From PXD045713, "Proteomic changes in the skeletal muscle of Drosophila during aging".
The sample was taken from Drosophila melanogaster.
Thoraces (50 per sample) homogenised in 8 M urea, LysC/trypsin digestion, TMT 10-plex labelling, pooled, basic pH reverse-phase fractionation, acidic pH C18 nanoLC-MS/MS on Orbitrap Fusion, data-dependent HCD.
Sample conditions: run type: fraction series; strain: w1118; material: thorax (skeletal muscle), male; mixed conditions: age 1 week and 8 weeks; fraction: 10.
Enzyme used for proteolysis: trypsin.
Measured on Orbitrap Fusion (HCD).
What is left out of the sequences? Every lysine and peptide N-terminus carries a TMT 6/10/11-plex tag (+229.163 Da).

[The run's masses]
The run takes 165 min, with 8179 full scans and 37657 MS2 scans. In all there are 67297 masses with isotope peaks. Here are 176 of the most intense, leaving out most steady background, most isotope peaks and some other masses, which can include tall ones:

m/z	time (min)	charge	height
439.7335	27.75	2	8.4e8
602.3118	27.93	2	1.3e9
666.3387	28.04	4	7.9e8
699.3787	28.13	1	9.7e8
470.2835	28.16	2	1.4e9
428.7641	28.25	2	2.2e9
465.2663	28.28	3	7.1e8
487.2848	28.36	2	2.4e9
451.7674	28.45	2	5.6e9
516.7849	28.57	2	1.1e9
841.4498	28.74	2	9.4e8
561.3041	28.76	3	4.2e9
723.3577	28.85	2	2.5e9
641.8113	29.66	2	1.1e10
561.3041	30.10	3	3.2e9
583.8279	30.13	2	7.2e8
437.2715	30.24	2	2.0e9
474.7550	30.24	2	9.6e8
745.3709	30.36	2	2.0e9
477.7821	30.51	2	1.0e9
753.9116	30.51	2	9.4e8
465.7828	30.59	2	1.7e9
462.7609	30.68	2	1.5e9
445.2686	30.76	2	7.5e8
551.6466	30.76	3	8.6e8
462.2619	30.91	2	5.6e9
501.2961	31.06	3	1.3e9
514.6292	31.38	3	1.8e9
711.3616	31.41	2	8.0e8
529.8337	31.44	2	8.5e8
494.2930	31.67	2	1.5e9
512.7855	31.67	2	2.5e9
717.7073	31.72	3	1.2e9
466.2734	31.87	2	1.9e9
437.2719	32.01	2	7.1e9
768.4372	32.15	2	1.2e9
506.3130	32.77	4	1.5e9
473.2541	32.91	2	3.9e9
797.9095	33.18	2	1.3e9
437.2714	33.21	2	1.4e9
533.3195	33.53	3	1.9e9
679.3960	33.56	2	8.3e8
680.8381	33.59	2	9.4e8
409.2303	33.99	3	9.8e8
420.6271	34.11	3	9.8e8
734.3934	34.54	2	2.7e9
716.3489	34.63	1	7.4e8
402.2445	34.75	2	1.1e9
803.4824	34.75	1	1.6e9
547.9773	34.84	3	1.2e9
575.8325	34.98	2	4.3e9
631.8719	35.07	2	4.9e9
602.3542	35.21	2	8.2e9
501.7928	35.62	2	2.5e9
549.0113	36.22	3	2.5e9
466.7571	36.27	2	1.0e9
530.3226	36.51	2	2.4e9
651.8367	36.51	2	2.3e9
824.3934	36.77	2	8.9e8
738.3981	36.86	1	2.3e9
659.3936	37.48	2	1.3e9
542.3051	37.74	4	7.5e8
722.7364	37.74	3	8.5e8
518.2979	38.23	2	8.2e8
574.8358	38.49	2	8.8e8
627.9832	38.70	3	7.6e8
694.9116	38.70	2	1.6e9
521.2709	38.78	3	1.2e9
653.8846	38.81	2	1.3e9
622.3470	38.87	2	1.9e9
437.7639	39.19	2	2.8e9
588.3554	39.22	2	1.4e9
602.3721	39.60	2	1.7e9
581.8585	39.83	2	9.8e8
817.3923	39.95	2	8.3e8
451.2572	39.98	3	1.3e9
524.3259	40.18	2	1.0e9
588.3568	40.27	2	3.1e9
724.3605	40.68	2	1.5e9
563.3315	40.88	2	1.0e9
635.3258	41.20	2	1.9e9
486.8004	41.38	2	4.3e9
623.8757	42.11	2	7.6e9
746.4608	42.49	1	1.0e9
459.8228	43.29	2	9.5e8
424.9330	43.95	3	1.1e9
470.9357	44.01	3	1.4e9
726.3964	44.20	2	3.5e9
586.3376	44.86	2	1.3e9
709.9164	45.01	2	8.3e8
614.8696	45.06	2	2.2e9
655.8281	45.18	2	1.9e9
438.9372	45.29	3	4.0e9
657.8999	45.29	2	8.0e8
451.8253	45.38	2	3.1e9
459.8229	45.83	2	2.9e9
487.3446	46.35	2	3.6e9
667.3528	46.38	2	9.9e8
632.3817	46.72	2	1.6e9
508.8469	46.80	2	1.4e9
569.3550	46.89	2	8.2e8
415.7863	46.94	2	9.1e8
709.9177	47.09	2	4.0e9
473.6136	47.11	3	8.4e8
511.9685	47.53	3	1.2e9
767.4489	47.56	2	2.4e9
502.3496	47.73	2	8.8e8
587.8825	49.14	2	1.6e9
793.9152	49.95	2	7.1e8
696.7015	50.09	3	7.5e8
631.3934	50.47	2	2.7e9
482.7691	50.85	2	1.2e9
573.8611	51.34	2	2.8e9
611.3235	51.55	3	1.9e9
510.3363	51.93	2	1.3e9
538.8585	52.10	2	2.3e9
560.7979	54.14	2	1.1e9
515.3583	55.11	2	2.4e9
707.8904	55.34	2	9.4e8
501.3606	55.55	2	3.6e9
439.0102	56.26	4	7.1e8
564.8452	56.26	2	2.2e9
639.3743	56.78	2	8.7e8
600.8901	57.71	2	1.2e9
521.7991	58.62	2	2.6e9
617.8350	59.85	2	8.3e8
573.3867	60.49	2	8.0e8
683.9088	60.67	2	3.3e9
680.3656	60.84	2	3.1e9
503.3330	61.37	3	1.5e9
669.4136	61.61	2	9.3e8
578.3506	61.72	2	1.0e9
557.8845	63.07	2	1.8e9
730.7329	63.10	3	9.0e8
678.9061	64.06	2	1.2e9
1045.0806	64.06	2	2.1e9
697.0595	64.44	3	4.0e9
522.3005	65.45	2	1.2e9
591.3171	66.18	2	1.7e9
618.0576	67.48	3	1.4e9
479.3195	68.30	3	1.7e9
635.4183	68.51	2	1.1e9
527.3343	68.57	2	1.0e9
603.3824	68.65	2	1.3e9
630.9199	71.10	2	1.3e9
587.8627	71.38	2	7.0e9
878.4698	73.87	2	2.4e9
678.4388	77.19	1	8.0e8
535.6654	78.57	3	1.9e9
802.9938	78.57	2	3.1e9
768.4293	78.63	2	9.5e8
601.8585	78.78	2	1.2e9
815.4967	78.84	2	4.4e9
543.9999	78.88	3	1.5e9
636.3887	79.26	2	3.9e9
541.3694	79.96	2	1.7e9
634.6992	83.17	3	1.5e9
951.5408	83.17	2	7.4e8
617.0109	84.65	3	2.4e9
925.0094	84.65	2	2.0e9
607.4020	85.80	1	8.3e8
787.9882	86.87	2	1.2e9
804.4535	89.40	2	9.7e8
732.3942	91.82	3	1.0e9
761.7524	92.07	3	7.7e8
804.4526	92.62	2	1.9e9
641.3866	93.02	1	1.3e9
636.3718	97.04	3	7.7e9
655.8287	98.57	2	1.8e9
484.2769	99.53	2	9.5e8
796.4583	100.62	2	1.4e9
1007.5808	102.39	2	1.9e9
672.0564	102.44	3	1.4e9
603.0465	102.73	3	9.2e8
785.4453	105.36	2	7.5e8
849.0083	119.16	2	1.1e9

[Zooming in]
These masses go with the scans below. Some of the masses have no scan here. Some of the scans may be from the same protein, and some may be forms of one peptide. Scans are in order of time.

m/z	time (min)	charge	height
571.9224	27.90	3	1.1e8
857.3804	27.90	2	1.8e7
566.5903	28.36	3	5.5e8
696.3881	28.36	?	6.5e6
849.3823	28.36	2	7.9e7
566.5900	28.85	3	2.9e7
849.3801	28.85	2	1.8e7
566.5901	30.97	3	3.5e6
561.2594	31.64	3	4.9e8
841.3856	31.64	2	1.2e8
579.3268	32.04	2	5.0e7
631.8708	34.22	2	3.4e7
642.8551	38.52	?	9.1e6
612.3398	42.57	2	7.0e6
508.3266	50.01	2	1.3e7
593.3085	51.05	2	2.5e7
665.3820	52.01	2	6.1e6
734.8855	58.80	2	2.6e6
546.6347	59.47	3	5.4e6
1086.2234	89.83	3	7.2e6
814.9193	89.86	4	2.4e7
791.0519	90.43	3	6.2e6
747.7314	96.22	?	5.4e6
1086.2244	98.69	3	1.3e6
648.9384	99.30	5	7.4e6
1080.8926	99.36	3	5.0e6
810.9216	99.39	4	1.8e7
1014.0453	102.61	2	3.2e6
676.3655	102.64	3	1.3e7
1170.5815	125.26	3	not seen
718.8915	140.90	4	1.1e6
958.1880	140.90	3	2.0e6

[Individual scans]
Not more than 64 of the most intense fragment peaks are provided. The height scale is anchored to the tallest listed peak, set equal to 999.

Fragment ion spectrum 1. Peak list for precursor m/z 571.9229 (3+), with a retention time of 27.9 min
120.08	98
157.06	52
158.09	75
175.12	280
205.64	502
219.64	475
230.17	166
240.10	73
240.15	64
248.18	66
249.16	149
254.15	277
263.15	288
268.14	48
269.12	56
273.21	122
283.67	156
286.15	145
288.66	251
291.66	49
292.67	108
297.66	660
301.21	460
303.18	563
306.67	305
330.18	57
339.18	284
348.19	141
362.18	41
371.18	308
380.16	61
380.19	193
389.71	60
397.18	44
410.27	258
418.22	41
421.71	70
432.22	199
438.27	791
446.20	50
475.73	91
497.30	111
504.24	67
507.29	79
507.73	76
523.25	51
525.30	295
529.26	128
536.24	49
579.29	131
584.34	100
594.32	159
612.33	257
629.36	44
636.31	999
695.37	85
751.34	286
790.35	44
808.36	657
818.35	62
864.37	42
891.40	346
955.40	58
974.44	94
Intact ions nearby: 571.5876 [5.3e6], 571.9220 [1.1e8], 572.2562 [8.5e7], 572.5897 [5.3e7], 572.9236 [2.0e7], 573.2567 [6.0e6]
What it could be:
#1 AHSSM(+15.99)M(+15.99)GDGFEQR	99%
Source protein: Phosphoglycerate kinase (Pgk, Q01604)
Matched peaks: {"Imm-F": 120.08, "y1-NH3": 158.09, "y1": 175.12, "b2++": 219.64, "whole tag": 230.17, "b3-H2O++": 254.15, "b3++": 263.15, "a1": 273.21, "y2-NH3": 286.15, "b4-H2O++": 297.66, "b1": 301.21, "y2": 303.18, "b4++": 306.67, "b5-H2O++": 371.18, "b5++": 380.19, "a2": 410.27, "y3": 432.22, "b2": 438.27, "a3": 497.30, "b3-H2O": 507.29, "b3": 525.30, "y4": 579.29, "a4": 584.34, "b4-H2O": 594.32, "b4": 612.33, "y5": 636.31, "b5-CH4SO": 695.37, "y6": 751.34, "y7-H2O": 790.35, "y7": 808.36, "y8-CH4SO": 891.40, "y8": 955.40}

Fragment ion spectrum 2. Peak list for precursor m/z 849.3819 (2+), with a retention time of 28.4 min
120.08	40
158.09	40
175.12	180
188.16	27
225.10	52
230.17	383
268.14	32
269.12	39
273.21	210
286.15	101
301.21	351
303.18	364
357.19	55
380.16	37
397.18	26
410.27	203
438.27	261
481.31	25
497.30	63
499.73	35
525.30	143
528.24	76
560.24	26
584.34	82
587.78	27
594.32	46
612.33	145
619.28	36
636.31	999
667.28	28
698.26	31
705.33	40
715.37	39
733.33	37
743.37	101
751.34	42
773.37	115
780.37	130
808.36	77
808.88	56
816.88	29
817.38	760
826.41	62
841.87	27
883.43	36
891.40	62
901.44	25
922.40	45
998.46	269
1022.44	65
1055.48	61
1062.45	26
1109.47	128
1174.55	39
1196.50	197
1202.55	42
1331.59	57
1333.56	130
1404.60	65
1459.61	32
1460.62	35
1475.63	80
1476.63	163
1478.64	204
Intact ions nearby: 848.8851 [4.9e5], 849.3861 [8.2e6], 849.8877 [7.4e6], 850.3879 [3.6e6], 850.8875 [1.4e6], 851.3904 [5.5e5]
Against scan 1, this peptide measures about 16.00 Da lighter. Shared peaks include that scan's b2, b3, b4, y1, y2, y5, y6 and y7.
What it could be:
#1 AHSSMM(+15.99)GDGFEQR	90%
#2 AHSSM(+15.99)MGDGFEQR	5%
Source protein: Phosphoglycerate kinase (Pgk, Q01604)
Matched peaks (top candidate): {"Imm-F": 120.08, "y1-NH3": 158.09, "y1": 175.12, "internal HS": 225.10, "whole tag": 230.17, "a1": 273.21, "y2-NH3": 286.15, "b1": 301.21, "y2": 303.18, "a2": 410.27, "b2": 438.27, "a3": 497.30, "b3": 525.30, "b9++": 560.24, "a4": 584.34, "b4-H2O": 594.32, "b4": 612.33, "y5-NH3": 619.28, "y5": 636.31, "a5": 715.37, "y6-H2O": 733.33, "b5": 743.37, "y6": 751.34, "y7": 808.36, "precursor-CH4SO++": 817.38, "b6-CH4SO": 826.41, "b7-CH4SO": 883.43, "y8-CH4SO": 891.40, "b8-CH4SO": 998.46, "y9-CH4SO": 1022.44, "b9-CH4SO": 1055.48, "b8": 1062.45, "y10-CH4SO": 1109.47, "y11-CH4SO": 1196.50, "b10-CH4SO": 1202.55, "b11-CH4SO": 1331.59, "y12-CH4SO": 1333.56}

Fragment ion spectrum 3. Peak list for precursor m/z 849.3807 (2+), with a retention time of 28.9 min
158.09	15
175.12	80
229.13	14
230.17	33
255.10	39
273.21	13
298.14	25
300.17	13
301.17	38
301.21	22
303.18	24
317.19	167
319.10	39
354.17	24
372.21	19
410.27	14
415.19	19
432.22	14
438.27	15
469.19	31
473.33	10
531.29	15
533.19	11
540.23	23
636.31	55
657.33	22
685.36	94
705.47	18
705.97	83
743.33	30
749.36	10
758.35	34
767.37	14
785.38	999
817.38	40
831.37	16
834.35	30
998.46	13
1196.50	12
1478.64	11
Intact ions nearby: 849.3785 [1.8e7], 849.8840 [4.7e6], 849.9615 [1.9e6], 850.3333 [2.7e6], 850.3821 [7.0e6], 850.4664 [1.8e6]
The same precursor as scan 2 and at about the same time. A modification may sit on another residue here, which would move the fragments between the two sites. The peaks in common include that scan's b1, b2, y1, y2 and y5.
What it could be:
#1 AHSSM(+15.99)MGDGFEQR	50%
#2 AHSSMM(+15.99)GDGFEQR	35%
Source protein: Phosphoglycerate kinase (Pgk, Q01604)
Matched peaks (top candidate): {"y1-NH3": 158.09, "y1": 175.12, "whole tag": 230.17, "a1": 273.21, "b1": 301.21, "y2": 303.18, "a2": 410.27, "y3-NH3": 415.19, "y3": 432.22, "b2": 438.27, "y5": 636.31, "precursor-CH4SO++": 817.38, "b8-CH4SO": 998.46, "y11-CH4SO": 1196.50}

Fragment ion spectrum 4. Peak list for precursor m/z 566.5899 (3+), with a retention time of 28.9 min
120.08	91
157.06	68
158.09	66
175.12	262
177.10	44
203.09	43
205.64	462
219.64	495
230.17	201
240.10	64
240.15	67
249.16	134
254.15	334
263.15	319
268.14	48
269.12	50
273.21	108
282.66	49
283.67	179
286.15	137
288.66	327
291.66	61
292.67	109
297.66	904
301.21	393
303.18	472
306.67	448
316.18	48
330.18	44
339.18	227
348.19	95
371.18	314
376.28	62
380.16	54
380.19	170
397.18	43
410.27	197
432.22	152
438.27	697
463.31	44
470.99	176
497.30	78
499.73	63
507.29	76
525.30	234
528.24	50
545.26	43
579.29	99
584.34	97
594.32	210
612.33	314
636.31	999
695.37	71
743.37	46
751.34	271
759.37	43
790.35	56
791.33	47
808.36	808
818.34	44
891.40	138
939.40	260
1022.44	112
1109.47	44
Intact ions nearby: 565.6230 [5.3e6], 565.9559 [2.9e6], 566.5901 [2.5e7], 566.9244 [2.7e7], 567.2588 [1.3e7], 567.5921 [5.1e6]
Same neutral mass as scan 2, in a different charge state. A modification may sit on another residue here, which would move the fragments between the two sites. The peaks in common include scan 2's b2, b3, b4, y1, y2, y5, y6 and y7.
What it could be:
#1 AHSSM(+15.99)MGDGFEQR	99%
Source protein: Phosphoglycerate kinase (Pgk, Q01604)
Matched peaks: {"Imm-F": 120.08, "y1-NH3": 158.09, "y1": 175.12, "b2++": 219.64, "whole tag": 230.17, "b3-H2O++": 254.15, "b3++": 263.15, "a1": 273.21, "y2-NH3": 286.15, "b4-H2O++": 297.66, "b1": 301.21, "y2": 303.18, "b4++": 306.67, "b5-H2O++": 371.18, "b5++": 380.19, "a2": 410.27, "y3": 432.22, "b2": 438.27, "a3": 497.30, "b3-H2O": 507.29, "b3": 525.30, "precursor-CH4SO+++": 545.26, "y4": 579.29, "a4": 584.34, "b4-H2O": 594.32, "b4": 612.33, "y5": 636.31, "b5-CH4SO": 695.37, "y6": 751.34, "b5": 759.37, "y7-H2O": 790.35, "y7-NH3": 791.33, "y7": 808.36, "y8": 939.40, "y9-CH4SO": 1022.44, "y10-CH4SO": 1109.47}

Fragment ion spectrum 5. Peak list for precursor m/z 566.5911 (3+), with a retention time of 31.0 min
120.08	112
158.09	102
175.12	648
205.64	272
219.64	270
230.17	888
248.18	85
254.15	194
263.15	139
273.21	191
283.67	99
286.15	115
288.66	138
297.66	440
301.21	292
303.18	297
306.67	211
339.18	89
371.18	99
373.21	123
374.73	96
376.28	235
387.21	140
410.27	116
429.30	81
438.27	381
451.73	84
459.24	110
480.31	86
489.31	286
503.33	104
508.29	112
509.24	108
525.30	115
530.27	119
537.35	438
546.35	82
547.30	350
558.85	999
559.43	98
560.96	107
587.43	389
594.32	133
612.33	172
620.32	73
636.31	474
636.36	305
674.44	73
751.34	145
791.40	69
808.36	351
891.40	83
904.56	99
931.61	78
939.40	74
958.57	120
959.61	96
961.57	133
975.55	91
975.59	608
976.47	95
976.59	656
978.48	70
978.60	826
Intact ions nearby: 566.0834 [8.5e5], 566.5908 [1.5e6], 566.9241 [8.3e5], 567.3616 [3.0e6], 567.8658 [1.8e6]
The same neutral mass as scan 2, at another charge, but 3 min later. A modification may sit on another residue here, which would move the fragments between the two sites. The peaks in common include that scan's b2, b3, b4, y1, y2, y5, y6 and y7.
What it could be:
#1 AHSSM(+15.99)MGDGFEQR	90%
#2 AHSSMM(+15.99)GDGFEQR	10%
Source protein: Phosphoglycerate kinase (Pgk, Q01604)
Matched peaks (top candidate): {"Imm-F": 120.08, "y1-NH3": 158.09, "y1": 175.12, "b2++": 219.64, "whole tag": 230.17, "b3-H2O++": 254.15, "b3++": 263.15, "a1": 273.21, "y2-NH3": 286.15, "b4-H2O++": 297.66, "b1": 301.21, "y2": 303.18, "b4++": 306.67, "b5-H2O++": 371.18, "a2": 410.27, "b2": 438.27, "b3": 525.30, "b4-H2O": 594.32, "b4": 612.33, "y5": 636.31, "y6": 751.34, "y7": 808.36, "y8": 939.40}

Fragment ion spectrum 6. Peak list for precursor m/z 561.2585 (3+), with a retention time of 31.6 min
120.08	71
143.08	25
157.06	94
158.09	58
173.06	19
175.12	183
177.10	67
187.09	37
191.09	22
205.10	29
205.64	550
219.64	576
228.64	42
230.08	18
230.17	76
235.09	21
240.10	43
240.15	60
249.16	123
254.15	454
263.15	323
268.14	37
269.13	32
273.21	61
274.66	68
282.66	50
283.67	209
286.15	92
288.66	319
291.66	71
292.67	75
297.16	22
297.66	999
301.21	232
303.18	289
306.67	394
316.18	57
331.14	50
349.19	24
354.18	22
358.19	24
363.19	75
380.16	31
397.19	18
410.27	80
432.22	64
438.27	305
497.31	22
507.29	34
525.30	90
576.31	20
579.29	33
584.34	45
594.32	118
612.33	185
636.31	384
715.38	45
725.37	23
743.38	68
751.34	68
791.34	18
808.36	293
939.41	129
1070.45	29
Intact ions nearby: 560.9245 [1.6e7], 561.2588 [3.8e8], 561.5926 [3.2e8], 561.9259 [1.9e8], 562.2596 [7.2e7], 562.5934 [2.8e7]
Compared with scan 4, this peptide measures about 15.99 Da lighter. Shared peaks include that scan's y1, y2, y3, y4, y5, y6, y7 and y8. Shifted by that mass: that scan's b5 to 743.38.
What it could be:
#1 AHSSMMGDGFEQR	99%
Source protein: Phosphoglycerate kinase (Pgk, Q01604)
Matched peaks: {"Imm-F": 120.08, "y1-NH3": 158.09, "internal GD": 173.06, "y1": 175.12, "internal GF-CO": 177.10, "internal GF": 205.10, "b2++": 219.64, "internal GDG": 230.08, "whole tag": 230.17, "b3-H2O++": 254.15, "b3++": 263.15, "a1": 273.21, "y2-NH3": 286.15, "b4-H2O++": 297.66, "b1": 301.21, "y2": 303.18, "b4++": 306.67, "b5-H2O++": 363.19, "a2": 410.27, "y3": 432.22, "b2": 438.27, "a3": 497.31, "b3-H2O": 507.29, "b3": 525.30, "y4": 579.29, "a4": 584.34, "b4-H2O": 594.32, "b4": 612.33, "y5": 636.31, "a5": 715.38, "b5-H2O": 725.37, "b5": 743.38, "y6": 751.34, "y7-NH3": 791.34, "y7": 808.36, "y8": 939.41, "y9": 1070.45}

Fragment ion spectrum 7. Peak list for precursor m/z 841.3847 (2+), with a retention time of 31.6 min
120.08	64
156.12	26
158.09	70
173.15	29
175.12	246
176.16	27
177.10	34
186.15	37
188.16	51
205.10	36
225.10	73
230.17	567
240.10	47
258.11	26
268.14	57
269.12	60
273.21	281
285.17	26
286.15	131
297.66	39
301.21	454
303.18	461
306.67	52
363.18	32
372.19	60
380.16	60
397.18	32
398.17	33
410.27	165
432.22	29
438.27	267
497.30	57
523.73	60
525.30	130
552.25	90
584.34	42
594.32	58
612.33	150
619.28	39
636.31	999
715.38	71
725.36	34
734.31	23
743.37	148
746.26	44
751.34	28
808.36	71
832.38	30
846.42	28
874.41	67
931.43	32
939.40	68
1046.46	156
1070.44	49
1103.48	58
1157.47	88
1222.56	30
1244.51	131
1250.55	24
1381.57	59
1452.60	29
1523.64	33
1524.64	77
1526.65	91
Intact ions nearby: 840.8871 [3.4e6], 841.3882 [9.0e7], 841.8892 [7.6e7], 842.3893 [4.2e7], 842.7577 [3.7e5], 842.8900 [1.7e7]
Same neutral mass as scan 6, in a different charge state and at about the same time. Recurring here: scan 6's y1, y2, y3, y5, y6, y7, y8 and y9.
What it could be:
#1 AHSSMMGDGFEQR	99%
Source protein: Phosphoglycerate kinase (Pgk, Q01604)
Matched peaks: {"Imm-F": 120.08, "y1-NH3": 158.09, "y1": 175.12, "internal GF-CO": 177.10, "internal GF": 205.10, "internal HS": 225.10, "whole tag": 230.17, "internal EQ-H2O": 240.10, "internal EQ": 258.11, "a1": 273.21, "y2-H2O": 285.17, "y2-NH3": 286.15, "b1": 301.21, "y2": 303.18, "a2": 410.27, "y3": 432.22, "b2": 438.27, "a3": 497.30, "b8++": 523.73, "b3": 525.30, "b9++": 552.25, "a4": 584.34, "b4-H2O": 594.32, "b4": 612.33, "y5-NH3": 619.28, "y5": 636.31, "a5": 715.38, "b5-H2O": 725.36, "y6-NH3": 734.31, "b5": 743.37, "y6": 751.34, "y7": 808.36, "precursor-H2O++": 832.38, "a6": 846.42, "b6": 874.41, "b7": 931.43, "y8": 939.40, "b8": 1046.46, "y9": 1070.44, "b9": 1103.48, "y10": 1157.47, "a10": 1222.56, "y11": 1244.51, "b10": 1250.55, "y12": 1381.57}

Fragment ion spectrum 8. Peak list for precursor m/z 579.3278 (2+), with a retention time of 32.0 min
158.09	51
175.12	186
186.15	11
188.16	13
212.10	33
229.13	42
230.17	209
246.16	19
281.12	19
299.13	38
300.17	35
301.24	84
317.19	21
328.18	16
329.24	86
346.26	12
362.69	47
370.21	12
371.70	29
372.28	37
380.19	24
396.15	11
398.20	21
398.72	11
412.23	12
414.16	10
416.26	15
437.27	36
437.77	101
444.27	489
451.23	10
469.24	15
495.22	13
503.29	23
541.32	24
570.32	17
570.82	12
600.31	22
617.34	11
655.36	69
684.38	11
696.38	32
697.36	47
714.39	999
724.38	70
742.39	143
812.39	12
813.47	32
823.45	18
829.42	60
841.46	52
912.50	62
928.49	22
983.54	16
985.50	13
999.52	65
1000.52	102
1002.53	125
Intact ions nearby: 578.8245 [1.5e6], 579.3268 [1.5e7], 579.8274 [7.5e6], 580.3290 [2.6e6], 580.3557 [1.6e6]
What it could be:
#1 VDPNSVAAR	99%
Source protein: LD20793p (PeriA, O17452)
Matched peaks: {"y1-NH3": 158.09, "y1": 175.12, "internal PN": 212.10, "y2-NH3": 229.13, "whole tag": 230.17, "y2": 246.16, "internal PNS-H2O": 281.12, "internal PNS": 299.13, "y3-NH3": 300.17, "a1": 301.24, "y3": 317.19, "b1": 329.24, "internal PNSV": 398.20, "internal DPNS": 414.16, "y4": 416.26, "b2": 444.27, "internal PNSVA": 469.24, "y5": 503.29, "b3": 541.32, "precursor-H2O++": 570.32, "precursor-NH3++": 570.82, "y6-NH3": 600.31, "y6": 617.34, "b4": 655.36, "y7-H2O": 696.38, "y7-NH3": 697.36, "y7": 714.39, "b5-H2O": 724.38, "b5": 742.39, "y8-NH3": 812.39, "a6": 813.47, "b6-H2O": 823.45, "y8": 829.42, "b6": 841.46, "b7": 912.50, "b8": 983.54}

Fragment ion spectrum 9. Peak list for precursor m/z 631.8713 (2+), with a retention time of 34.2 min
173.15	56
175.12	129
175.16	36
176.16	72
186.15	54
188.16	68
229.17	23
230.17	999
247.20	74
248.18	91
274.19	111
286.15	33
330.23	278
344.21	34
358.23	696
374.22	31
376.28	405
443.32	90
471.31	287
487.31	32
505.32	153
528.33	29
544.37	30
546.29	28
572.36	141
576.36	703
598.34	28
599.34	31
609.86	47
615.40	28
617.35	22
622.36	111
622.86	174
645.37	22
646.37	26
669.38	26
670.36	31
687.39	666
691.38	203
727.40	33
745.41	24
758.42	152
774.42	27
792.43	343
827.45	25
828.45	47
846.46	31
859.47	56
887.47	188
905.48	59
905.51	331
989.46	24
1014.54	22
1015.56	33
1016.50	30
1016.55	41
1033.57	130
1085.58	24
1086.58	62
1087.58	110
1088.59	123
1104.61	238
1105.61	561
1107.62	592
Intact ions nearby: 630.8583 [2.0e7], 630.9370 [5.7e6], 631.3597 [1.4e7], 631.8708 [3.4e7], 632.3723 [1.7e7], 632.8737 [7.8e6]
What it could be:
#1 QLTDAEK	99%
Source protein: Protein still life, isoform SIF type 1 (sif, P91621)
Matched peaks: {"whole tag": 230.17, "a1": 330.23, "b1": 358.23, "y1": 376.28, "a2": 443.32, "b2": 471.31, "y2-H2O": 487.31, "y2": 505.32, "a3": 544.37, "b3": 572.36, "y3": 576.36, "b4-H2O": 669.38, "b4-NH3": 670.36, "b4": 687.39, "y4": 691.38, "b5": 758.42, "y5-H2O": 774.42, "y5": 792.43, "a6": 859.47, "b6": 887.47, "y6": 905.51}

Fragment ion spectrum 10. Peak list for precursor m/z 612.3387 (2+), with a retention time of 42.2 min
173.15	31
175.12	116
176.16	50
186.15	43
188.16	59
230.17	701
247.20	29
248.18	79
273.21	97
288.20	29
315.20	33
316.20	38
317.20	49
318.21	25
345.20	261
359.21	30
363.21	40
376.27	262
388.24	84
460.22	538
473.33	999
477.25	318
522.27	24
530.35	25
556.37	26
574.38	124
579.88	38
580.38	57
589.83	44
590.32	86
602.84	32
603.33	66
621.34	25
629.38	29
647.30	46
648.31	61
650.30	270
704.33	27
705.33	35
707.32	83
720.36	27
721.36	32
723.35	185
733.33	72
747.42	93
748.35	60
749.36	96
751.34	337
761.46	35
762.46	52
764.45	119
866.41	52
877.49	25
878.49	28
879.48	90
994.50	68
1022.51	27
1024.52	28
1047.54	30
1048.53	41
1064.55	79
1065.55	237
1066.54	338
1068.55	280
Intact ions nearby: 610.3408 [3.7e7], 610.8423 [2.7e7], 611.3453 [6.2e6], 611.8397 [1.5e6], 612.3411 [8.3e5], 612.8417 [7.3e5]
What it could be: not identified

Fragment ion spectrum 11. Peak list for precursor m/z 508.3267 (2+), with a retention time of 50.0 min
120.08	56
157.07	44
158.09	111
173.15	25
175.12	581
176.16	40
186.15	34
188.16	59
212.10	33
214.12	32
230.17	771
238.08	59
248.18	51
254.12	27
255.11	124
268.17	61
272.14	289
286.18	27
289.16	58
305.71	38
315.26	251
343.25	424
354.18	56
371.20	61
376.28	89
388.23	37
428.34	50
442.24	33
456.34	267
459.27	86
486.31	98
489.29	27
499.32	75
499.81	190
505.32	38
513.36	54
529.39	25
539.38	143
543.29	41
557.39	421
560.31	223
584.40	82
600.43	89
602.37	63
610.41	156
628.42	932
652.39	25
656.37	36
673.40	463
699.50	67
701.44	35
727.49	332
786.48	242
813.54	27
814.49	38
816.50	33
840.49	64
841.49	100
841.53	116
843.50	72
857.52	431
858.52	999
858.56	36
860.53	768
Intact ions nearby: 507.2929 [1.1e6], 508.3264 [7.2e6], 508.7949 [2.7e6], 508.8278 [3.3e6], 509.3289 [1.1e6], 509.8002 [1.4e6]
What it could be:
#1 LLTAVNR	99%
Source protein: Caspase 6-like protein BG2 (Decay, Q9NHF9)
Matched peaks: {"y1-NH3": 158.09, "y1": 175.12, "internal VN": 214.12, "whole tag": 230.17, "internal LTA-H2O": 268.17, "y2-NH3": 272.14, "internal LTA": 286.18, "y2": 289.16, "a1": 315.26, "b1": 343.25, "y3-NH3": 371.20, "y3": 388.23, "a2": 428.34, "y4-NH3": 442.24, "b2": 456.34, "y4": 459.27, "precursor-H2O++": 499.32, "precursor-NH3++": 499.81, "a3": 529.39, "b3-H2O": 539.38, "y5-NH3": 543.29, "b3": 557.39, "y5": 560.31, "a4": 600.43, "b4-H2O": 610.41, "b4": 628.42, "y6-NH3": 656.37, "y6": 673.40, "a5": 699.50, "b5": 727.49, "a6": 813.54, "b6": 841.53}

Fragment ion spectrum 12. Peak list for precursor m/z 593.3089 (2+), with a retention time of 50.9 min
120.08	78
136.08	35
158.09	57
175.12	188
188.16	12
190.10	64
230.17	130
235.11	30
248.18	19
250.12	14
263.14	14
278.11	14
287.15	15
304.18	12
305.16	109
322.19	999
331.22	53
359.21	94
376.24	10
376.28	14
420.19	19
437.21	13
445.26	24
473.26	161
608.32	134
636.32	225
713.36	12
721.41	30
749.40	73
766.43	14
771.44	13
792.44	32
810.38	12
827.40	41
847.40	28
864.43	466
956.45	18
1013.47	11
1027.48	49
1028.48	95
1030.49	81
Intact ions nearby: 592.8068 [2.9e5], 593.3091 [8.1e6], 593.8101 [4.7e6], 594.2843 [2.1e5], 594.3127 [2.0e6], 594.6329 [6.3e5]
What it could be:
#1 ENYIDFR	99%
Source protein: RE65532p (Vdup1, Q8SYE1)
Matched peaks: {"Imm-F": 120.08, "Imm-Y": 136.08, "y1-NH3": 158.09, "y1": 175.12, "whole tag": 230.17, "internal NY-CO": 250.12, "internal NY": 278.11, "y2-H2O": 304.18, "y2-NH3": 305.16, "y2": 322.19, "a1": 331.22, "b1": 359.21, "y3-NH3": 420.19, "y3": 437.21, "a2": 445.26, "b2": 473.26, "a3": 608.32, "b3": 636.32, "y5": 713.36, "a4": 721.41, "b4": 749.40, "y6-NH3": 810.38, "y6": 827.40, "b5-NH3": 847.40, "b5": 864.43}

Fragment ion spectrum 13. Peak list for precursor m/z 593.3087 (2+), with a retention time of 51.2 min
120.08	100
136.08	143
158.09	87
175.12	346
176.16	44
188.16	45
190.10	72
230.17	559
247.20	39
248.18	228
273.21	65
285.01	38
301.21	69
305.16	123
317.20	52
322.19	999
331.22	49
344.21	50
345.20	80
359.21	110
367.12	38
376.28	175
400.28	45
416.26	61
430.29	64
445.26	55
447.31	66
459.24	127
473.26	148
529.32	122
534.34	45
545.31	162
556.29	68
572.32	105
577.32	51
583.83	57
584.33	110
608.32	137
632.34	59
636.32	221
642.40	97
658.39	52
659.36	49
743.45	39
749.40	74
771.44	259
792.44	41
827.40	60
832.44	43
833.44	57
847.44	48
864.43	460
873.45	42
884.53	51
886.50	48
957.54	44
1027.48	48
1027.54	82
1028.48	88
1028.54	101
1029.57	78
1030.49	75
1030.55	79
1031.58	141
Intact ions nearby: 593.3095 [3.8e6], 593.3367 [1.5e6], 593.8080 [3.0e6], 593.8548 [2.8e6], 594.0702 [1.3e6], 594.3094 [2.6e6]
The same precursor as scan 12 and at about the same time. The peaks in common include scan 12's b1, b2, b3, b4, b5, y1, y2 and y6.
What it could be:
#1 ENYIDFR	99%
Source protein: RE65532p (Vdup1, Q8SYE1)
Matched peaks: {"Imm-F": 120.08, "Imm-Y": 136.08, "y1-NH3": 158.09, "y1": 175.12, "whole tag": 230.17, "y2-NH3": 305.16, "y2": 322.19, "a1": 331.22, "b1": 359.21, "a2": 445.26, "b2": 473.26, "a3": 608.32, "b3": 636.32, "b4": 749.40, "y6": 827.40, "b5": 864.43}

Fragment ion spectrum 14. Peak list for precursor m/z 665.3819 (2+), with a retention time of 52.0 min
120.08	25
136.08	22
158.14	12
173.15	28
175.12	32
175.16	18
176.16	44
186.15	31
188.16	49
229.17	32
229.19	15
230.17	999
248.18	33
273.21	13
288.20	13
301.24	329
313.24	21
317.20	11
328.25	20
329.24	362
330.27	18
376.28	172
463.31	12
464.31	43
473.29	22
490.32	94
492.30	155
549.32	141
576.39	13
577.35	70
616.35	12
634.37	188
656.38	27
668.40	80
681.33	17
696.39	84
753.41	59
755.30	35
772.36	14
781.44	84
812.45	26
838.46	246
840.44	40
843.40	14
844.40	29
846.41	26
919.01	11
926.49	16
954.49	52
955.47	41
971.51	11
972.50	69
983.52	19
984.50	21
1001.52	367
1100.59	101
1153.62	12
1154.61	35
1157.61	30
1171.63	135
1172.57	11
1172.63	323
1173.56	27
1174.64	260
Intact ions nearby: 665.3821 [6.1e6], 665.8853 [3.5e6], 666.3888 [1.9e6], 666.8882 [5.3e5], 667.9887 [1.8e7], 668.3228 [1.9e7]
What it could be:
#1 VYGFGSNK	99%
Source protein: Endoribonuclease Dcr-2 (Dcr-2, A1ZAW0)
Matched peaks: {"Imm-F": 120.08, "Imm-Y": 136.08, "whole tag": 230.17, "a1": 301.24, "b1": 329.24, "y1": 376.28, "a2": 464.31, "y2-NH3": 473.29, "y2": 490.32, "b2": 492.30, "b3": 549.32, "y3": 577.35, "y4": 634.37, "precursor-H2O++": 656.38, "a4": 668.40, "b4": 696.39, "b5": 753.41, "y5": 781.44, "a6": 812.45, "y6": 838.46, "b6": 840.44, "a7": 926.49, "b7": 954.49, "y7-H2O": 983.52, "y7-NH3": 984.50, "y7": 1001.52}

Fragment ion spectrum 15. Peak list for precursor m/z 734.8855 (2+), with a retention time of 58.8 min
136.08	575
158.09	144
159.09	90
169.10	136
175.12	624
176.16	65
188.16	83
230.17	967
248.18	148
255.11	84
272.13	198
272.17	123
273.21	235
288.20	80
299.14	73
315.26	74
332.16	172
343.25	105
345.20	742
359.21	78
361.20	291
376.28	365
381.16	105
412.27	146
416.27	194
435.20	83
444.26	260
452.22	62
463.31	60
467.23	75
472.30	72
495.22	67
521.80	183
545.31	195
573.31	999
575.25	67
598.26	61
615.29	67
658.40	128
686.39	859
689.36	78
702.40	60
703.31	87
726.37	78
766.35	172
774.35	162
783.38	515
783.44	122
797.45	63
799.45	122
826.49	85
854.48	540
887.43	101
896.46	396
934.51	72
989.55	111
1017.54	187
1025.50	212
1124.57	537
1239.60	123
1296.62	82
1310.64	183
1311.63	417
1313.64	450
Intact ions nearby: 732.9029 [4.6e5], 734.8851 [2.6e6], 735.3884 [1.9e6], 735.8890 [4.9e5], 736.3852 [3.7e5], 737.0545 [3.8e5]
What it could be:
#1 DVELPAYYNR	99%
Source protein: RNA-binding protein fusilli (fus, Q9BJZ5)
Matched peaks: {"Imm-Y": 136.08, "y1-NH3": 158.09, "internal PA": 169.10, "y1": 175.12, "whole tag": 230.17, "y2-NH3": 272.13, "internal PAY": 332.16, "b1": 345.20, "a2": 416.27, "y3-NH3": 435.20, "b2": 444.26, "y3": 452.22, "internal PAYY": 495.22, "a3": 545.31, "b3": 573.31, "y4-NH3": 598.26, "y4": 615.29, "a4": 658.40, "b4": 686.39, "precursor-NH3++": 726.37, "y6-NH3": 766.35, "y6": 783.38, "b5": 783.44, "a6": 826.49, "b6": 854.48, "y7": 896.46, "a7": 989.55, "b7": 1017.54, "y8": 1025.50, "y9": 1124.57}

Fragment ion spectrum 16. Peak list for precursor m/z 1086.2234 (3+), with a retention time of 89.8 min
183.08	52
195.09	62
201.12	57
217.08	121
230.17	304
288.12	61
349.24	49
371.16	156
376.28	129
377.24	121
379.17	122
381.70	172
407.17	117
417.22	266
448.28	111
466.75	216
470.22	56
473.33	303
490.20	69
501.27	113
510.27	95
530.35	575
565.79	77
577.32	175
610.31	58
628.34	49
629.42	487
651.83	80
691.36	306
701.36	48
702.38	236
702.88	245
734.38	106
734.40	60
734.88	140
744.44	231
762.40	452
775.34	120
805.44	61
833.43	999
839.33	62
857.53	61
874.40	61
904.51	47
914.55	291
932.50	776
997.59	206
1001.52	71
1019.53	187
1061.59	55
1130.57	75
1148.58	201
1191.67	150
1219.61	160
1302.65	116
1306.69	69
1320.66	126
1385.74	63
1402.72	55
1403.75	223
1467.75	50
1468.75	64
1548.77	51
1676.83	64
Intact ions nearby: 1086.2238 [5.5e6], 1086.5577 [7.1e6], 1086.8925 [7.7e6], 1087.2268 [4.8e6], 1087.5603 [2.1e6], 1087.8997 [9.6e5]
What it could be:
#1 FAENAAVSEATVEAGIPDGHM(+15.99)GLDVGPK	99%
Source protein: Phosphoglycerate kinase (Pgk, Q01604)
Matched peaks: {"internal GH": 195.09, "internal TV": 201.12, "internal SE": 217.08, "whole tag": 230.17, "internal SEA": 288.12, "a1": 349.24, "y1": 376.28, "b1": 377.24, "internal PDGH": 407.17, "b2": 448.28, "y2": 473.33, "y3": 530.35, "b3": 577.32, "y10++": 628.34, "y4": 629.42, "b4": 691.36, "y12-CH4SO++": 702.38, "y12-CH4SO++ 13C": 702.88, "y12++": 734.38, "a5": 734.40, "y12++ 13C": 734.88, "y5": 744.44, "b5": 762.40, "a6": 805.44, "b6": 833.43, "y6": 857.53, "a7": 904.51, "y7": 914.55, "b7": 932.50, "y8-CH4SO": 997.59, "b8-H2O": 1001.52, "b8": 1019.53, "y8": 1061.59, "b9-H2O": 1130.57, "b9": 1148.58, "y10-CH4SO": 1191.67, "b10": 1219.61, "b11-H2O": 1302.65, "y11-CH4SO": 1306.69, "b11": 1320.66, "y12-CH4SO": 1403.75, "y12": 1467.75, "y12 13C": 1468.75, "b13": 1548.77, "b15": 1676.83}

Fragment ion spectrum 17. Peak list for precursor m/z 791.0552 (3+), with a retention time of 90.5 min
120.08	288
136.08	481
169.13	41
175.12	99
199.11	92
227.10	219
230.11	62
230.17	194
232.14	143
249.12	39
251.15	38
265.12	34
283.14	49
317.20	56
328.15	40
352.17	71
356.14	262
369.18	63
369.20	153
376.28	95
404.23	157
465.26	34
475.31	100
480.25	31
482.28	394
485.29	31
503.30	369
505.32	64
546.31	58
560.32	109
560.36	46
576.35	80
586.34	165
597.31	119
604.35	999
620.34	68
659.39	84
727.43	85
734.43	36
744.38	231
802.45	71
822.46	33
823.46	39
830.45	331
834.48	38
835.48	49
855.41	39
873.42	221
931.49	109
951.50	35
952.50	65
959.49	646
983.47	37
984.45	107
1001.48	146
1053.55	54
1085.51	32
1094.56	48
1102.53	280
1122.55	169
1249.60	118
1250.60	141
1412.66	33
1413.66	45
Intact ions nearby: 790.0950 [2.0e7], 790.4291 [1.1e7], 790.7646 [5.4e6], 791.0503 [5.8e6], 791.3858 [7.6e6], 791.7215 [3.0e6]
What it could be:
#1 SSVTPEEYFTQEFDLHGR	99%
Source protein: LD31969p (anon-EST:fe1H12, Q7K4M9)
Matched peaks: {"Imm-F": 120.08, "Imm-Y": 136.08, "y1": 175.12, "internal TP": 199.11, "internal PE": 227.10, "internal TQ": 230.11, "whole tag": 230.17, "y2": 232.14, "internal FT": 249.12, "internal LH": 251.15, "b1": 317.20, "internal TPE": 328.15, "y3-NH3": 352.17, "internal PEE": 356.14, "y3": 369.20, "b2": 404.23, "y4-NH3": 465.26, "a3": 475.31, "y4": 482.28, "b3-H2O": 485.29, "b3": 503.30, "a4": 576.35, "b4-H2O": 586.34, "y5": 597.31, "b4": 604.35, "y6": 744.38, "a6": 802.45, "b6": 830.45, "y7-H2O": 855.41, "y7": 873.42, "a7": 931.49, "b7": 959.49, "y8-H2O": 983.47, "y16++": 984.45, "y8": 1001.48, "a8": 1094.56, "y9": 1102.53, "b8": 1122.55, "y10": 1249.60, "y10 13C": 1250.60, "y11": 1412.66, "y11 13C": 1413.66}
Further peaks fit a co-eluting peptide: TSQLYETPVGDITIDEK, charge 3, m/z 789.76; its peaks: y1 376.28, y2 505.32, b3 546.31, y3 620.34, b4 659.39, b5 822.46, y5 834.48, b6 951.50

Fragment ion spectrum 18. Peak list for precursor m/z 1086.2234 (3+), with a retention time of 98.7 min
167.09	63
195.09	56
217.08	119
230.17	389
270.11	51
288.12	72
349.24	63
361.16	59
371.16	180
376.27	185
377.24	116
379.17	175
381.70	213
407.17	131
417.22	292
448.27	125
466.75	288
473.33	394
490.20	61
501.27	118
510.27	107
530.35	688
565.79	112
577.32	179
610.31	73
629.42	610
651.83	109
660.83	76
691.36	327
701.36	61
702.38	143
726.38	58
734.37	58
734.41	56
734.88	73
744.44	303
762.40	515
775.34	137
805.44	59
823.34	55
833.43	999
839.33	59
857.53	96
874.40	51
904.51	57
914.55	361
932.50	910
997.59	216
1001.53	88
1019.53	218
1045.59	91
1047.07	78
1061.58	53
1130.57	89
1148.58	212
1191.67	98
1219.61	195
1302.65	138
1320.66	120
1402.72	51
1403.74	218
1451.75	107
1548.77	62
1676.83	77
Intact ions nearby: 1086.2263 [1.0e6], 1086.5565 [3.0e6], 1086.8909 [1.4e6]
Same precursor as scan 16, but 9 min later. The peaks in common include that scan's y2, y3, y4, y5, y6, y7, y8 and y12++.
What it could be:
#1 FAENAAVSEATVEAGIPDGHM(+15.99)GLDVGPK	99%
Source protein: Phosphoglycerate kinase (Pgk, Q01604)
Matched peaks: {"internal GH-CO": 167.09, "internal GH": 195.09, "internal SE": 217.08, "whole tag": 230.17, "internal PDG": 270.11, "internal SEA": 288.12, "a1": 349.24, "y1": 376.27, "b1": 377.24, "internal PDGH": 407.17, "b2": 448.27, "y2": 473.33, "y3": 530.35, "b3": 577.32, "y4": 629.42, "b4": 691.36, "y12-CH4SO++": 702.38, "y12++": 734.37, "y12++ 13C": 734.88, "y5": 744.44, "b5": 762.40, "a6": 805.44, "b6": 833.43, "y6": 857.53, "a7": 904.51, "y7": 914.55, "b7": 932.50, "y8-CH4SO": 997.59, "b8-H2O": 1001.53, "b8": 1019.53, "y8": 1061.58, "b9-H2O": 1130.57, "b9": 1148.58, "y10-CH4SO": 1191.67, "b10": 1219.61, "b11-H2O": 1302.65, "b11": 1320.66, "y12-CH4SO": 1403.74, "b13": 1548.77, "b15": 1676.83}

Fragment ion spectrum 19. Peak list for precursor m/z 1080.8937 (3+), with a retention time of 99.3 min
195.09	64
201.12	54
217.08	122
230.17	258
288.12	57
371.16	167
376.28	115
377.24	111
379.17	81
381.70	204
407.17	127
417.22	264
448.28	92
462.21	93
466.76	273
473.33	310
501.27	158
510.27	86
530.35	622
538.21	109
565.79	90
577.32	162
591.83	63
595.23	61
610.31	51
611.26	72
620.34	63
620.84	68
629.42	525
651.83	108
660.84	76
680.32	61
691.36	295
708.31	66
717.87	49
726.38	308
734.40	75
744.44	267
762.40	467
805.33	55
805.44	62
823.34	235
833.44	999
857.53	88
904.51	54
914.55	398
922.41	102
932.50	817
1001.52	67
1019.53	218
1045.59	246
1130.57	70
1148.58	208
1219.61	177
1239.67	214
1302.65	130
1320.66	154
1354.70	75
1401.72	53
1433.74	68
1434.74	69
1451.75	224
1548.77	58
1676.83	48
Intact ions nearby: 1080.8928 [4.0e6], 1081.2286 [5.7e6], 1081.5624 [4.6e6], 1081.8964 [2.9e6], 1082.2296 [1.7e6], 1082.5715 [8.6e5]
Relative to scan 16, this peptide measures about 15.99 Da lighter. Recurring here: scan 16's b15, y1, y2, y3, y4, y5, y6 and y7. Moved by the same mass, divided by the ion's charge: that scan's y8 to 1045.59, y10++ to 620.34, y12 to 1451.75, y12++ to 726.38.
What it could be:
#1 FAENAAVSEATVEAGIPDGHMGLDVGPK	99%
Source protein: Phosphoglycerate kinase (Pgk, Q01604)
Matched peaks: {"internal GH": 195.09, "internal TV": 201.12, "internal SE": 217.08, "whole tag": 230.17, "internal SEA": 288.12, "y1": 376.28, "b1": 377.24, "internal PDGH": 407.17, "b2": 448.28, "y2": 473.33, "y3": 530.35, "internal PDGHM": 538.21, "b3": 577.32, "y9++": 591.83, "internal PDGHMG": 595.23, "y10++": 620.34, "y10++ 13C": 620.84, "y4": 629.42, "b4": 691.36, "y12++": 726.38, "a5": 734.40, "y5": 744.44, "b5": 762.40, "a6": 805.44, "b6": 833.44, "y6": 857.53, "a7": 904.51, "y7": 914.55, "b7": 932.50, "b8-H2O": 1001.52, "b8": 1019.53, "y8": 1045.59, "b9-H2O": 1130.57, "b9": 1148.58, "b10": 1219.61, "y10": 1239.67, "b11-H2O": 1302.65, "b11": 1320.66, "y11": 1354.70, "b12-H2O": 1401.72, "y12-H2O": 1433.74, "y12-H2O 13C": 1434.74, "y12": 1451.75, "b13": 1548.77, "b15": 1676.83}

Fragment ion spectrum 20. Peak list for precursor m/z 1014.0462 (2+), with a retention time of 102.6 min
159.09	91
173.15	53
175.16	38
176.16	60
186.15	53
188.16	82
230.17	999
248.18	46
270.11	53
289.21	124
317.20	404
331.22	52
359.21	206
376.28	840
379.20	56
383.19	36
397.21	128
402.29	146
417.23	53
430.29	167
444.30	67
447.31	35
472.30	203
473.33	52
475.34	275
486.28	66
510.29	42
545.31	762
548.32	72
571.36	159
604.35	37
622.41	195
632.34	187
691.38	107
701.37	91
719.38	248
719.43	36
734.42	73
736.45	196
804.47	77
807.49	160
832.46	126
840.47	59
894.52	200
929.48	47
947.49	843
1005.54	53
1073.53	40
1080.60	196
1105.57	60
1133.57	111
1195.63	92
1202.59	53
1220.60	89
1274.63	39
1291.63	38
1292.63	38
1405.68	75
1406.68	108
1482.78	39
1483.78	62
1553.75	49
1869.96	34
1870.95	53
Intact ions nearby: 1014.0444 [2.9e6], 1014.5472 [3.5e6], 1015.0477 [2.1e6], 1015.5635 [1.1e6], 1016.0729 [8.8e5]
What it could be:
#1 SIDSSLDWSANFVK	99%
Source protein: Probable citrate synthase, mitochondrial (Cs1, Q9W401)
Matched peaks: {"Imm-W": 159.09, "whole tag": 230.17, "a1": 289.21, "b1": 317.20, "y1": 376.28, "a2": 402.29, "b2": 430.29, "y2": 475.34, "b3": 545.31, "a4": 604.35, "y3": 622.41, "b4": 632.34, "a5": 691.38, "b5-H2O": 701.37, "b5": 719.38, "y4-NH3": 719.43, "y4": 736.45, "a6": 804.47, "y5": 807.49, "b6": 832.46, "y6": 894.52, "b7-H2O": 929.48, "b7": 947.49, "precursor-NH3++": 1005.54, "y7": 1080.60, "a8": 1105.57, "b8": 1133.57, "y8": 1195.63, "b9-H2O": 1202.59, "b9": 1220.60, "b10": 1291.63, "b10 13C": 1292.63, "b11": 1405.68, "b11 13C": 1406.68, "y11": 1482.78, "y11 13C": 1483.78}

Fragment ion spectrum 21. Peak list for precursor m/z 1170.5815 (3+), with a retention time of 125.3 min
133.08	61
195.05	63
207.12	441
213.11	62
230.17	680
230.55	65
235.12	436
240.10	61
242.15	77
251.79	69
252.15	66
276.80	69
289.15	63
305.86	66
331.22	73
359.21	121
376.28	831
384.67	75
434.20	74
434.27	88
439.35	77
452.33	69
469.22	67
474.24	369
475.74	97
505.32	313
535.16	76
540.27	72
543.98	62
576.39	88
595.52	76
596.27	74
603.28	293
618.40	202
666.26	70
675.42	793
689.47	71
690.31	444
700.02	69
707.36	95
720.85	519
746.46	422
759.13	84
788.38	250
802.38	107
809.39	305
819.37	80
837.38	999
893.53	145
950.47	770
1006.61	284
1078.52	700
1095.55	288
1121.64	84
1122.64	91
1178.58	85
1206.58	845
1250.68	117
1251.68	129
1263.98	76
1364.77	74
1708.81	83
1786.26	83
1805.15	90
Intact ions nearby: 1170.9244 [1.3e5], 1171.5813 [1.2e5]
What it could be:
#1 EDESFLQQPHYASQEQLEDLFAGLEK	90%
Source protein: Carboxypeptidase D (svr, P42787)
Matched peaks: {"internal PH-CO": 207.12, "whole tag": 230.17, "internal PH": 235.12, "internal LQ": 242.15, "a1": 331.22, "b1": 359.21, "y1": 376.28, "internal PHYA": 469.22, "b2": 474.24, "y2": 505.32, "b3": 603.28, "y3": 618.40, "y4": 675.42, "b4": 690.31, "b10++": 720.85, "y5": 746.46, "b11++": 802.38, "a5": 809.39, "b5-H2O": 819.37, "b5": 837.38, "y6": 893.53, "b6": 950.47, "y7": 1006.61, "b7": 1078.52, "y17-NH3++": 1095.55, "y8": 1121.64, "y8 13C": 1122.64, "a8": 1178.58, "b8": 1206.58, "y9": 1250.68, "y9 13C": 1251.68}

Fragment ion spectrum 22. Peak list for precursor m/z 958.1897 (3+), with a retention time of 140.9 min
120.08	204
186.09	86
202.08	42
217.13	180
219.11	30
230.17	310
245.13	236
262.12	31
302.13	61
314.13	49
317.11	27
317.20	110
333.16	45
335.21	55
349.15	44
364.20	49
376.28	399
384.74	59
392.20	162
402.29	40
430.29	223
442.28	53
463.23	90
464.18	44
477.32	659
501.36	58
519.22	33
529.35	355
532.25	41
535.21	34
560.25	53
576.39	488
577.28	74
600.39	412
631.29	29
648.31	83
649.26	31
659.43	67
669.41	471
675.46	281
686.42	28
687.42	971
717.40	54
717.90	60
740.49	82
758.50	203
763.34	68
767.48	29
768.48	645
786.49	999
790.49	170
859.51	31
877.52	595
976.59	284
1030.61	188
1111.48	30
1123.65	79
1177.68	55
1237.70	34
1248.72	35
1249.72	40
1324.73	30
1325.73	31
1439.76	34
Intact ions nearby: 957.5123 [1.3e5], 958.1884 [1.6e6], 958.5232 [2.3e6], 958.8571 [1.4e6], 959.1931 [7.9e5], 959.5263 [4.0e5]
What it could be:
#1 SLVASVPFFANADSNFVSDVVTK	99%
Source protein: I[[h]] channel, isoform E (Ih, A1Z9N7)
Matched peaks: {"Imm-F": 120.08, "internal AN": 186.09, "internal SN": 202.08, "internal PF-CO": 217.13, "internal FA": 219.11, "whole tag": 230.17, "internal PF": 245.13, "internal NF": 262.12, "internal VSD": 302.13, "internal DSN": 317.11, "b1": 317.20, "internal FAN": 333.16, "internal SNF": 349.15, "y1": 376.28, "internal PFF": 392.20, "a2": 402.29, "b2": 430.29, "internal PFFA": 463.23, "internal DSNF": 464.18, "y2": 477.32, "a3": 501.36, "b3": 529.35, "y3": 576.39, "internal PFFAN": 577.28, "b4": 600.39, "internal PFFANA": 648.31, "a5": 659.43, "b5-H2O": 669.41, "y4": 675.46, "b5": 687.42, "a6": 758.50, "b6-H2O": 768.48, "b6": 786.49, "y5": 790.49, "y6-H2O": 859.51, "y6": 877.52, "y7": 976.59, "b8": 1030.61, "y8": 1123.65, "b9": 1177.68, "y9": 1237.70, "b10": 1248.72, "b10 13C": 1249.72, "y10": 1324.73, "y10 13C": 1325.73, "y11": 1439.76}

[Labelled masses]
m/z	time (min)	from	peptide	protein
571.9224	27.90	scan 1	AHSSM(+15.99)M(+15.99)GDGFEQR	Pgk
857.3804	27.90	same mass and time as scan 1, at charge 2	AHSSM(+15.99)M(+15.99)GDGFEQR	Pgk
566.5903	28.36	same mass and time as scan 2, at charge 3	AHSSMM(+15.99)GDGFEQR (site uncertain)	Pgk
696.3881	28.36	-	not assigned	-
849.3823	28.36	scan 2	AHSSMM(+15.99)GDGFEQR (site uncertain)	Pgk
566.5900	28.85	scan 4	AHSSM(+15.99)MGDGFEQR	Pgk
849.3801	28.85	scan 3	AHSSM(+15.99)MGDGFEQR (site uncertain)	Pgk
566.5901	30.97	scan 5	AHSSM(+15.99)MGDGFEQR (site uncertain)	Pgk
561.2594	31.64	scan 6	AHSSMMGDGFEQR	Pgk
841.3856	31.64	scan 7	AHSSMMGDGFEQR	Pgk
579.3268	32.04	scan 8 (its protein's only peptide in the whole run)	VDPNSVAAR	PeriA (rests on one peptide)
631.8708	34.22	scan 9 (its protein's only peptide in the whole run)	QLTDAEK	sif (rests on one peptide)
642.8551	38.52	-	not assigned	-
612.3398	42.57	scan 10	not assigned	-
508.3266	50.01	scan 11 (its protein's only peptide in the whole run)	LLTAVNR	Decay (rests on one peptide)
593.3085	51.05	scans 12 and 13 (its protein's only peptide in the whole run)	ENYIDFR	Vdup1 (rests on one peptide)
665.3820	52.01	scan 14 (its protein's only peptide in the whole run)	VYGFGSNK	Dcr-2 (rests on one peptide)
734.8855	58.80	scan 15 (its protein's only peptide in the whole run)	DVELPAYYNR	fus (rests on one peptide)
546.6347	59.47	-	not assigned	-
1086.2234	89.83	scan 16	FAENAAVSEATVEAGIPDGHM(+15.99)GLDVGPK	Pgk
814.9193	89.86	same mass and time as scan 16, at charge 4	FAENAAVSEATVEAGIPDGHM(+15.99)GLDVGPK	Pgk
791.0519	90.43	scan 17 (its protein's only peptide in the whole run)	SSVTPEEYFTQEFDLHGR	anon-EST:fe1H12 (rests on one peptide)
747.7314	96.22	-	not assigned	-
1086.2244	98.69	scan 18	FAENAAVSEATVEAGIPDGHM(+15.99)GLDVGPK	Pgk
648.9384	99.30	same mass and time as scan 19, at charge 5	FAENAAVSEATVEAGIPDGHMGLDVGPK	Pgk
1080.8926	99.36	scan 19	FAENAAVSEATVEAGIPDGHMGLDVGPK	Pgk
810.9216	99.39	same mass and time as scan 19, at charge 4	FAENAAVSEATVEAGIPDGHMGLDVGPK	Pgk
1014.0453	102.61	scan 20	SIDSSLDWSANFVK	Cs1
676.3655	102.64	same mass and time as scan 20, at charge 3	SIDSSLDWSANFVK	Cs1
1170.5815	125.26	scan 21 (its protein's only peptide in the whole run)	EDESFLQQPHYASQEQLEDLFAGLEK	svr (rests on one peptide)
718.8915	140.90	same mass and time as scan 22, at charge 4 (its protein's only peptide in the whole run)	SLVASVPFFANADSNFVSDVVTK	I[[h]] channel, isoform E (A1Z9N7) (rests on one peptide)
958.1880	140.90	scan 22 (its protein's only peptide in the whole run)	SLVASVPFFANADSNFVSDVVTK	I[[h]] channel, isoform E (A1Z9N7) (rests on one peptide)

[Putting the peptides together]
- Scans 1, 2, 3, 4, 5, 6, 7, 16, 18 and 19: 2 peptides of Phosphoglycerate kinase (Pgk, Q01604). These scans cover residues 170-182 and 290-317 of its 415 residues.